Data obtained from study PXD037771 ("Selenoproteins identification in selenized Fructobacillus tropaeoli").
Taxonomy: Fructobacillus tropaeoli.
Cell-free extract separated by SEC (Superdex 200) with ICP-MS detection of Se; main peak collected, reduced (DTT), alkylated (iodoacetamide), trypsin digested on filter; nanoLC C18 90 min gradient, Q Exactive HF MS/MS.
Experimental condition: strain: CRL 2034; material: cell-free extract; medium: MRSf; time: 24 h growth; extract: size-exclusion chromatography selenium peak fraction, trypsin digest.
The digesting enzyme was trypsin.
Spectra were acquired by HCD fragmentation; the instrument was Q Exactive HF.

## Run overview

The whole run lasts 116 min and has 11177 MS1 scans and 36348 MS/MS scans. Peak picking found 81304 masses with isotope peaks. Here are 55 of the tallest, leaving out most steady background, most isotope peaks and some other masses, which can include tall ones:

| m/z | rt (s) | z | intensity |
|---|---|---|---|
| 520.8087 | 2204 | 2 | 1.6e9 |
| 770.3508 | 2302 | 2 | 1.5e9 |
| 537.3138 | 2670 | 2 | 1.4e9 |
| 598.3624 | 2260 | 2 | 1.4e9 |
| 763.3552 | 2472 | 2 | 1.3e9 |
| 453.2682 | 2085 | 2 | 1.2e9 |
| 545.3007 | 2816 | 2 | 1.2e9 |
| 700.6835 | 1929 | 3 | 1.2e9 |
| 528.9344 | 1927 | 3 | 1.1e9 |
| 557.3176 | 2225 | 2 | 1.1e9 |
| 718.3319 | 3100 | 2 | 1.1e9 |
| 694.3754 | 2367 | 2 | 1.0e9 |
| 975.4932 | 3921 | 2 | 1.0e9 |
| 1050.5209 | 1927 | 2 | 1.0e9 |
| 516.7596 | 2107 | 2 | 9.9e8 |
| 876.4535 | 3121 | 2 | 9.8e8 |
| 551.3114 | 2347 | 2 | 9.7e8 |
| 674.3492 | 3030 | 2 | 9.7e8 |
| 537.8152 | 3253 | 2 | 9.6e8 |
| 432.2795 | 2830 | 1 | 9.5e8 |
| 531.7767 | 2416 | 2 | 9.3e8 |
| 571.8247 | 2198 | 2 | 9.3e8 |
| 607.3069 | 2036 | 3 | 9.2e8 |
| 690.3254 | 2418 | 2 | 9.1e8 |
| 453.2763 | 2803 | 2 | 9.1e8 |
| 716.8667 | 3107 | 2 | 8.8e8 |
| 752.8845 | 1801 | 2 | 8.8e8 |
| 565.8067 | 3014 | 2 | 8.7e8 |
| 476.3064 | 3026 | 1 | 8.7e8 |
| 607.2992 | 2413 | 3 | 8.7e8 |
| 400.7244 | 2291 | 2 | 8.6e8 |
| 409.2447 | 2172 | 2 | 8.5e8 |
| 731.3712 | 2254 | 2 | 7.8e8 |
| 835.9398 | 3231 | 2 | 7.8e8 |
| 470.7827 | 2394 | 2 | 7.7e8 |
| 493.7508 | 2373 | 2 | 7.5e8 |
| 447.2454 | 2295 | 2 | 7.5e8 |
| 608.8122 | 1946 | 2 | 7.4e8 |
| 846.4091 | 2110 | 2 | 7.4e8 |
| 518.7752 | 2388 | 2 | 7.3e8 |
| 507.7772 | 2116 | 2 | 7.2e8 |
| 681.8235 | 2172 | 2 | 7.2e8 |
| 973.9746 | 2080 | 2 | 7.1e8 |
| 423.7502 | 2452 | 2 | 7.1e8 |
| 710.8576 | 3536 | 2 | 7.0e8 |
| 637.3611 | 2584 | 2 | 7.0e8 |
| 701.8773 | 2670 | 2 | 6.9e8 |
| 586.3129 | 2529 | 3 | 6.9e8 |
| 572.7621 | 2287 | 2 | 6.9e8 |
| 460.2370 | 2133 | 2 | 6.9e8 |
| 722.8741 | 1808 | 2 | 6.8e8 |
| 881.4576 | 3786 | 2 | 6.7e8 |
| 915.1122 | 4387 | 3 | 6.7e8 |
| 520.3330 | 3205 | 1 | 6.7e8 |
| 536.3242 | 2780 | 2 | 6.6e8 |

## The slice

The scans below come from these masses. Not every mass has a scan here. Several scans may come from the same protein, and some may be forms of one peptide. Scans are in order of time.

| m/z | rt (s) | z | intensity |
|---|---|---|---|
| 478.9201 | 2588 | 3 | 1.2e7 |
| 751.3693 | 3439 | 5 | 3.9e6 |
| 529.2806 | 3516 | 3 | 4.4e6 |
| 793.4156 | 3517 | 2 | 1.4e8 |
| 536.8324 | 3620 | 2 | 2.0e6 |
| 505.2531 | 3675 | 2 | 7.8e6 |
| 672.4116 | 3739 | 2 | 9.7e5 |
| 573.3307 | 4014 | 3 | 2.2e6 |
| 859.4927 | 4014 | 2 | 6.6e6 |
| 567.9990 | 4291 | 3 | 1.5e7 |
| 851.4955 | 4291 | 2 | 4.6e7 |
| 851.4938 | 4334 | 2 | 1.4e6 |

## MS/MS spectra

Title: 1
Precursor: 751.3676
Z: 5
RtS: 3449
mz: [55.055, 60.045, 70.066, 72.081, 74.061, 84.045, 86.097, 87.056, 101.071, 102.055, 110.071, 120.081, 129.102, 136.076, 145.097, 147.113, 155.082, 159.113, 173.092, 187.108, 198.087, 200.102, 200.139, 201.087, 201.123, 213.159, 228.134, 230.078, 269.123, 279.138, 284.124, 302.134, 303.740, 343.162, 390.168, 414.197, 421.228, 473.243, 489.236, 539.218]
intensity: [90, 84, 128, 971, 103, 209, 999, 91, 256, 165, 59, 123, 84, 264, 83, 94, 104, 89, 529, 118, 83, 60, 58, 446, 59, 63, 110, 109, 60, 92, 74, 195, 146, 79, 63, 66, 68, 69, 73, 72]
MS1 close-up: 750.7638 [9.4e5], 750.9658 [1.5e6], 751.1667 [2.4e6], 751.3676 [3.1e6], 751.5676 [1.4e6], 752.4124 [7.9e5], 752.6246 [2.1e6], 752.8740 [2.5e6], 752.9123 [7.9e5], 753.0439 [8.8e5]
Peptide matches: unidentified

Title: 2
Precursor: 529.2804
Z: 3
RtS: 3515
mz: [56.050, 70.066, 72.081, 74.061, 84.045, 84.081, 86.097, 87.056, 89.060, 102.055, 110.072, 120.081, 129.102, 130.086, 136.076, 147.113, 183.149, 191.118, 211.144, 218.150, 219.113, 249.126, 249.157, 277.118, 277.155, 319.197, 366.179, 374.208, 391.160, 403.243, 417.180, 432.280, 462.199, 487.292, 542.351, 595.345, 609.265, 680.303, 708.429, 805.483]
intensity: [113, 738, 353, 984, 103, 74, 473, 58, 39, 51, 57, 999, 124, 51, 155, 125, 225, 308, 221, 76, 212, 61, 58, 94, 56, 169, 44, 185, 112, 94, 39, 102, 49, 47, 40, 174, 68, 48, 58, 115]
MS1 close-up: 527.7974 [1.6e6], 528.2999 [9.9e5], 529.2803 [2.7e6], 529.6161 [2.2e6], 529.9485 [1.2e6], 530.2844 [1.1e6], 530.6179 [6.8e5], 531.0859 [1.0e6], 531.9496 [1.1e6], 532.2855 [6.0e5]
Peptide matches: {"FAFENATPLYITAK": "99%"}
Peak assignments: 70.066 P immonium, 74.061 y1++, 84.045 E-H2O immonium, 84.081 K-NH3 immonium, 86.097 L/I immonium, 87.056 N immonium, 102.055 E immonium, 120.081 F immonium, 129.102 y1-H2O, 130.086 y1-NH3, 136.076 Y immonium, 147.113 y1, 183.149 int PL-CO, 191.118 a2, 211.144 int PL, 218.150 y2, 219.113 b2, 277.118 int FE, 277.155 int LY, 319.197 y3, 366.179 b3, 374.208 int PLY, 391.160 int FEN, 403.243 y7++, 432.280 y4, 462.199 int AFEN, 487.292 int PLYI, 595.345 y5, 609.265 b5, 680.303 b6, 708.429 y6, 805.483 y7

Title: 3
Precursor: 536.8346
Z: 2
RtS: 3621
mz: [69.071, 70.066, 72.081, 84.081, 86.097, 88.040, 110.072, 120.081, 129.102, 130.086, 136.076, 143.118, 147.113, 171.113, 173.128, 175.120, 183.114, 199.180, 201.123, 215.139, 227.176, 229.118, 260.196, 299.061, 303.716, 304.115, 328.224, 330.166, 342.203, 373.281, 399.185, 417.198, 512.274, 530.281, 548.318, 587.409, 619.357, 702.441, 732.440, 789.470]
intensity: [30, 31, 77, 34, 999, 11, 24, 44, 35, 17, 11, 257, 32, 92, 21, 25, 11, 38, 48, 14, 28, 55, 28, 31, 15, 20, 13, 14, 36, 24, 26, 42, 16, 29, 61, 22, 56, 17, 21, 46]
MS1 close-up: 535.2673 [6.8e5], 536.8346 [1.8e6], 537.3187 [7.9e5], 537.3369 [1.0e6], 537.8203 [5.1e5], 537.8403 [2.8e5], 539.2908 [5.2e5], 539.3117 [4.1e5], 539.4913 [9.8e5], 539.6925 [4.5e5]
Peptide matches: {"GLISDTLLLK": "95%"}
Peak assignments: 84.081 K-NH3 immonium, 86.097 L/I immonium, 88.040 D immonium, 129.102 y1-H2O, 130.086 y1-NH3, 143.118 a2, 147.113 y1, 171.113 b2, 173.128 int IS-CO, 183.114 int IS-H2O, 199.180 int LI-CO, 201.123 int IS, 215.139 int TL, 227.176 int LI, 260.196 y2, 304.115 int SDT, 328.224 int TLL, 330.166 int DTL, 373.281 y3, 417.198 int ISDT, 587.409 y5, 702.441 y6, 789.470 y7

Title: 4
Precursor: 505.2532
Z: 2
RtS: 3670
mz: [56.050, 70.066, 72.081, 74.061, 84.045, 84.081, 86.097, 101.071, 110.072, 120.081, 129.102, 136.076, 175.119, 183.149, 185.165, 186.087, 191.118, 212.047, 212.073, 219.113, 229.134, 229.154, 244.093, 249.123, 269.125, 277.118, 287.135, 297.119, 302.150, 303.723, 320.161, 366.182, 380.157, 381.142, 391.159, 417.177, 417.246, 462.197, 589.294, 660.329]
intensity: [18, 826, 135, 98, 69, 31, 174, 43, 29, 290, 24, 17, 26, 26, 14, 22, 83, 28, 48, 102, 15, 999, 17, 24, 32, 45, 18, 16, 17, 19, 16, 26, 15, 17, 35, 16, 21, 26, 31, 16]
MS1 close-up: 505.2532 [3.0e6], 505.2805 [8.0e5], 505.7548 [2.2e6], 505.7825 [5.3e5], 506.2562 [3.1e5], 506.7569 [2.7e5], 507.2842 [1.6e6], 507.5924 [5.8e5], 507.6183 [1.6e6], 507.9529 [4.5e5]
Peptide matches: not identified

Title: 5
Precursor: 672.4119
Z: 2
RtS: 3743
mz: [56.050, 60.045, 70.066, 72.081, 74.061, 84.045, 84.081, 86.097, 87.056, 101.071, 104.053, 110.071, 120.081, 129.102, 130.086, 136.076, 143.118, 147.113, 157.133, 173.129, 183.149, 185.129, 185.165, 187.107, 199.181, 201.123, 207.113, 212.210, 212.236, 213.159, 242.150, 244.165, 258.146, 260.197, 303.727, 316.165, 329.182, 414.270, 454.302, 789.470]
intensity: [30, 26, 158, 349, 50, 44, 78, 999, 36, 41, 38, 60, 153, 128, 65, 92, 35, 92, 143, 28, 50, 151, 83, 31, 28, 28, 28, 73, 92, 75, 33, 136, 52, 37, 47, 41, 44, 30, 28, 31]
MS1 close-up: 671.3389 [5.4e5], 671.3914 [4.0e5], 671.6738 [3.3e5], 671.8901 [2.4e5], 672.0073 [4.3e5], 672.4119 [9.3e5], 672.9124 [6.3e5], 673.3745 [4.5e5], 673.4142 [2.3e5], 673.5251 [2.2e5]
Compared with scan 3, this peptide measures about 271.15 Da heavier. Recurring here: scan 3's y1, y2 and y7.
Peptide matches: {"LASGLISDTLLLK": "70%", "another sequence or form": "30%"}
Peak assignments: 60.045 S immonium, 74.061 T immonium, 84.081 K-NH3 immonium, 86.097 L/I immonium, 129.102 y1-H2O, 130.086 y1-NH3, 147.113 y1, 157.133 a2, 173.129 int IS-CO, 185.129 b2, 201.123 int IS, 244.165 a3, 258.146 int SGL, 260.197 y2, 329.182 b4, 789.470 y7

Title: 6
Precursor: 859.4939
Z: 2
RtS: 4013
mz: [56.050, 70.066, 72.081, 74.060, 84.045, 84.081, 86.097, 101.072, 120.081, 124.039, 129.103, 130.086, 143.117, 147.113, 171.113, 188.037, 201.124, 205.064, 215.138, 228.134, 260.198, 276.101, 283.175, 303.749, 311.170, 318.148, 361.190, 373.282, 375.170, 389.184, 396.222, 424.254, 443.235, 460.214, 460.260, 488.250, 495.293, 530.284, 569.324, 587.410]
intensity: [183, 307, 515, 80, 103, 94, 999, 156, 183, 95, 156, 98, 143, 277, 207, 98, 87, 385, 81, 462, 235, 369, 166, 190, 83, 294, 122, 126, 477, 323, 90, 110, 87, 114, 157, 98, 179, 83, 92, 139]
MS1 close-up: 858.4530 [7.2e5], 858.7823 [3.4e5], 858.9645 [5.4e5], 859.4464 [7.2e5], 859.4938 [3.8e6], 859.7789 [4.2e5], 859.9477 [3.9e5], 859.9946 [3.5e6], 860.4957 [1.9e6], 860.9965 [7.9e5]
Against scan 3, this peptide measures about 645.32 Da heavier. Shared peaks include that scan's y1, y2, y3 and y5.
Peptide matches: {"VAGM(ox)LASGLISDTLLLK": "99%"}
Peak assignments: 72.081 V immonium, 74.060 T immonium, 84.081 K-NH3 immonium, 86.097 L/I immonium, 129.103 y1-H2O, 130.086 y1-NH3, 143.117 a2, 147.113 y1, 171.113 b2, 201.124 int IS, 205.064 int GM(ox), 215.138 int TL, 228.134 b3, 260.198 y2, 276.101 int AGM(ox), 311.170 b4-CH4SO, 318.148 int GM(ox)L, 373.282 y3, 375.170 b4, 389.184 int AGM(ox)L, 424.254 b5-CH4SO, 460.260 a5, 488.250 b5, 495.293 b6-CH4SO, 587.410 y5

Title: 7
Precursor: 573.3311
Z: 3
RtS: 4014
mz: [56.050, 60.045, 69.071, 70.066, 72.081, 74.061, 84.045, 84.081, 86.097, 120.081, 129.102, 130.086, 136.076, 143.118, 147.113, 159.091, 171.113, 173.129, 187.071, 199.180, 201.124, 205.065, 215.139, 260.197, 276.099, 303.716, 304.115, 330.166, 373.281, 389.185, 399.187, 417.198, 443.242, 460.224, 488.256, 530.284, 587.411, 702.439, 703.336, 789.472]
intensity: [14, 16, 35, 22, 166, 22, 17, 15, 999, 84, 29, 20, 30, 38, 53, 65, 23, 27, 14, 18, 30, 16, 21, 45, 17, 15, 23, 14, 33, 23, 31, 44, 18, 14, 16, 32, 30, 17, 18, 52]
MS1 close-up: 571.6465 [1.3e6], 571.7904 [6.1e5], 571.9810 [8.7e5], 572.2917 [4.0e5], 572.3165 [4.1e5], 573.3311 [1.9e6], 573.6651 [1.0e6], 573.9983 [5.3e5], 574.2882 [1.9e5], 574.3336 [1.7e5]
Same neutral mass as scan 6, at another charge and at about the same time. The peaks in common include scan 6's b2, b5, y1, y2, y3 and y5.
Peptide matches: {"VAGM(ox)LASGLISDTLLLK": "99%"}
Peak assignments: 60.045 S immonium, 72.081 V immonium, 74.061 y1++, 84.081 K-NH3 immonium, 86.097 L/I immonium, 129.102 y1-H2O, 130.086 y1-NH3, 143.118 a2, 147.113 y1, 171.113 b2, 173.129 int IS-CO, 201.124 int IS, 205.065 int GM(ox), 215.139 int TL, 260.197 y2, 276.099 int AGM(ox), 304.115 int SDT, 330.166 int DTL, 373.281 y3, 389.185 int AGM(ox)L, 417.198 int ISDT, 488.256 b5, 587.411 y5, 702.439 y6, 789.472 y7

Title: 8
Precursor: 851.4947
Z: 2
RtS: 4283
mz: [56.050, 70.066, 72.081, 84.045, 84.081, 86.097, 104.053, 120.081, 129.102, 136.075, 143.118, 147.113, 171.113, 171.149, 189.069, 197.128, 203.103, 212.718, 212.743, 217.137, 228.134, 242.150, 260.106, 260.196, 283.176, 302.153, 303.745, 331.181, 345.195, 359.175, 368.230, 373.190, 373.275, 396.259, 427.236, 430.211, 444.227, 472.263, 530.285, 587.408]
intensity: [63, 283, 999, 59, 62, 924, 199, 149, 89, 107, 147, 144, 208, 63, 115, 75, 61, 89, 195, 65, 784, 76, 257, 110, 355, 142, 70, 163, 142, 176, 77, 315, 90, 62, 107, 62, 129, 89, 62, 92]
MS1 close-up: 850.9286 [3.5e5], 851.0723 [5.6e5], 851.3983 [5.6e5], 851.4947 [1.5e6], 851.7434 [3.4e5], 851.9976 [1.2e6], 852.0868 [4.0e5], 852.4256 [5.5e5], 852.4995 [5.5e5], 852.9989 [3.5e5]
Against scan 7, this peptide measures about 16.00 Da lighter. The peaks in common include that scan's b2, y1, y2 and y5. Shifted by that mass: scan 7's b5 to 472.263.
Peptide matches: {"VAGMLASGLISDTLLLK": "99%"}
Peak assignments: 72.081 V immonium, 84.081 K-NH3 immonium, 86.097 L/I immonium, 104.053 M immonium, 129.102 y1-H2O, 143.118 a2, 147.113 y1, 171.113 b2, 189.069 int GM, 228.134 b3, 260.106 int AGM, 260.196 y2, 302.153 int GML, 331.181 a4, 359.175 b4, 373.190 int AGML, 472.263 b5, 587.408 y5

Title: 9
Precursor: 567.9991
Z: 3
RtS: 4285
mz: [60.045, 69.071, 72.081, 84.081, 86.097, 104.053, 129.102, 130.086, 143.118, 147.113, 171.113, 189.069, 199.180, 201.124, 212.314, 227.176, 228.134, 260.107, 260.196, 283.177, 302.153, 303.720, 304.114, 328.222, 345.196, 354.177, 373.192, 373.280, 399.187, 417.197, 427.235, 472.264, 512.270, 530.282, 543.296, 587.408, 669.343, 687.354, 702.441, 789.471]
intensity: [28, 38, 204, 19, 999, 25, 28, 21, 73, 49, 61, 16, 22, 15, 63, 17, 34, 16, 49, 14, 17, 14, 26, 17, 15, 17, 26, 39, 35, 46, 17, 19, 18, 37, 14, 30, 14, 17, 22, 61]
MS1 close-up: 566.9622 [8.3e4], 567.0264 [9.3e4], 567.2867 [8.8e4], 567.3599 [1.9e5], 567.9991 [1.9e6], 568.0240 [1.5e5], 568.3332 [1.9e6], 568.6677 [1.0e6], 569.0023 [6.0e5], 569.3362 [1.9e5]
Same neutral mass as scan 8, at another charge and at about the same time. Shared peaks include that scan's b2, b3, b5, y1, y2 and y5.
Peptide matches: {"VAGMLASGLISDTLLLK": "99%"}
Peak assignments: 60.045 S immonium, 72.081 V immonium, 84.081 K-NH3 immonium, 86.097 L/I immonium, 104.053 M immonium, 129.102 y1-H2O, 130.086 y1-NH3, 143.118 a2, 147.113 y1, 171.113 b2, 189.069 int GM, 199.180 int LI-CO, 201.124 int IS, 227.176 int LI, 228.134 b3, 260.107 int AGM, 260.196 y2, 302.153 int GML, 304.114 int SDT, 328.222 int TLL, 373.192 int AGML, 373.280 y3, 417.197 int ISDT, 472.264 b5, 543.296 b6, 587.408 y5, 669.343 b8-H2O, 687.354 b8, 702.441 y6, 789.471 y7

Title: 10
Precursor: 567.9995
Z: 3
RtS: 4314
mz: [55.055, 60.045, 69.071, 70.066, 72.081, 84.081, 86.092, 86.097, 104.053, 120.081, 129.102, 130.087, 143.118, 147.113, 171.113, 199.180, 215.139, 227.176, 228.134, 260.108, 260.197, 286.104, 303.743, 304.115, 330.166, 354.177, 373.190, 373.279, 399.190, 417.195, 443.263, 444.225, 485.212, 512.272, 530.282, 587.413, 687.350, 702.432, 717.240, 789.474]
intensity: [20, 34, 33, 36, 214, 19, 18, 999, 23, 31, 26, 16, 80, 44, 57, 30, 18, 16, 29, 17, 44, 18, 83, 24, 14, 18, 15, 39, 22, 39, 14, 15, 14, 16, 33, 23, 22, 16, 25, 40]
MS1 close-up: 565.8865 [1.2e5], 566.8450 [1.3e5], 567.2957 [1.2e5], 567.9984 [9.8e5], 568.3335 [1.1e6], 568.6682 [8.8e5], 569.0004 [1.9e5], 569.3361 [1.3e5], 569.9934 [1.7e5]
The same precursor as scan 9 and at about the same time. Shared peaks include that scan's b2, b3, b8, y1, y2, y3, y5 and y7.
Peptide matches: {"VAGMLASGLISDTLLLK": "99%"}
Peak assignments: 60.045 S immonium, 72.081 V immonium, 84.081 K-NH3 immonium, 86.097 L/I immonium, 104.053 M immonium, 129.102 y1-H2O, 130.087 y1-NH3, 143.118 a2, 147.113 y1, 171.113 b2, 199.180 int LI-CO, 215.139 int TL, 227.176 int LI, 228.134 b3, 260.108 int AGM, 260.197 y2, 286.104 int SDT-H2O, 304.115 int SDT, 330.166 int DTL, 373.190 int AGML, 373.279 y3, 417.195 int ISDT, 587.413 y5, 687.350 b8, 789.474 y7

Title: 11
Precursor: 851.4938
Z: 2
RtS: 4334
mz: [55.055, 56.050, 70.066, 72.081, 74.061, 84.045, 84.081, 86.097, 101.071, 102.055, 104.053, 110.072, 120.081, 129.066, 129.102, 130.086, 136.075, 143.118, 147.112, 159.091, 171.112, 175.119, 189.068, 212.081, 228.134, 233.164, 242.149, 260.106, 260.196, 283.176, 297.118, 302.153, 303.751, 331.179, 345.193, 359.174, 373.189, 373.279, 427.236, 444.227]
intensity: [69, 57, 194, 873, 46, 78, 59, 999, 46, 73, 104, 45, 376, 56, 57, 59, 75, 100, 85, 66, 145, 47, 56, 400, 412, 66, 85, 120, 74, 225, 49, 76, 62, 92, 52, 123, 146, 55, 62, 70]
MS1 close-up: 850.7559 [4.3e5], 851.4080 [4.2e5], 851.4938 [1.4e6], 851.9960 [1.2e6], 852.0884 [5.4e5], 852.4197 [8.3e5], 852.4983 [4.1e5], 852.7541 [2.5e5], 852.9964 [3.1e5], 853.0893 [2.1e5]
The same precursor as scan 8. Shared peaks include that scan's b2, b3, b4, y1 and y2.
Peptide matches: {"VAGMLASGLISDTLLLK": "90%"}
Peak assignments: 72.081 V immonium, 74.061 T immonium, 84.081 K-NH3 immonium, 86.097 L/I immonium, 101.071 int AG-CO, 104.053 M immonium, 129.066 int AG, 129.102 y1-H2O, 130.086 y1-NH3, 143.118 a2, 147.112 y1, 171.112 b2, 189.068 int GM, 228.134 b3, 260.106 int AGM, 260.196 y2, 302.153 int GML, 331.179 a4, 359.174 b4, 373.189 int AGML, 373.279 y3

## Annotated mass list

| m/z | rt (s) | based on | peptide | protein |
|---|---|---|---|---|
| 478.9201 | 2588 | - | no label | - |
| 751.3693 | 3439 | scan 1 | no label | - |
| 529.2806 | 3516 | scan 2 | FAFENATPLYITAK | inorganic diphosphatase (A0ABN9YN58) |
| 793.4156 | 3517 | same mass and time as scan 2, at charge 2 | FAFENATPLYITAK | inorganic diphosphatase (A0ABN9YN58) |
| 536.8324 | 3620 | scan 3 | GLISDTLLLK | inorganic diphosphatase (A0ABN9YN58) |
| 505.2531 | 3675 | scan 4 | no label | - |
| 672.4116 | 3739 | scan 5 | LASGLISDTLLLK (uncertain) | inorganic diphosphatase (A0ABN9YN58), if the peptide is right |
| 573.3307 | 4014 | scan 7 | VAGM(ox)LASGLISDTLLLK | inorganic diphosphatase (A0ABN9YN58) |
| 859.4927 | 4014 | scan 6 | VAGM(ox)LASGLISDTLLLK | inorganic diphosphatase (A0ABN9YN58) |
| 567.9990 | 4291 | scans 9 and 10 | VAGMLASGLISDTLLLK | inorganic diphosphatase (A0ABN9YN58) |
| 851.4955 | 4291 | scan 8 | VAGMLASGLISDTLLLK | inorganic diphosphatase (A0ABN9YN58) |
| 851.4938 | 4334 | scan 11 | VAGMLASGLISDTLLLK | inorganic diphosphatase (A0ABN9YN58) |

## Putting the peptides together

- Scans 2, 3, 6, 7, 8, 9, 10 and 11: 3 peptides of inorganic diphosphatase (R53137_KAKDMLNK_00141, A0ABN9YN58). These scans cover residues 98-111 and 135-151 of its 301 residues. Scan 5 may belong here too.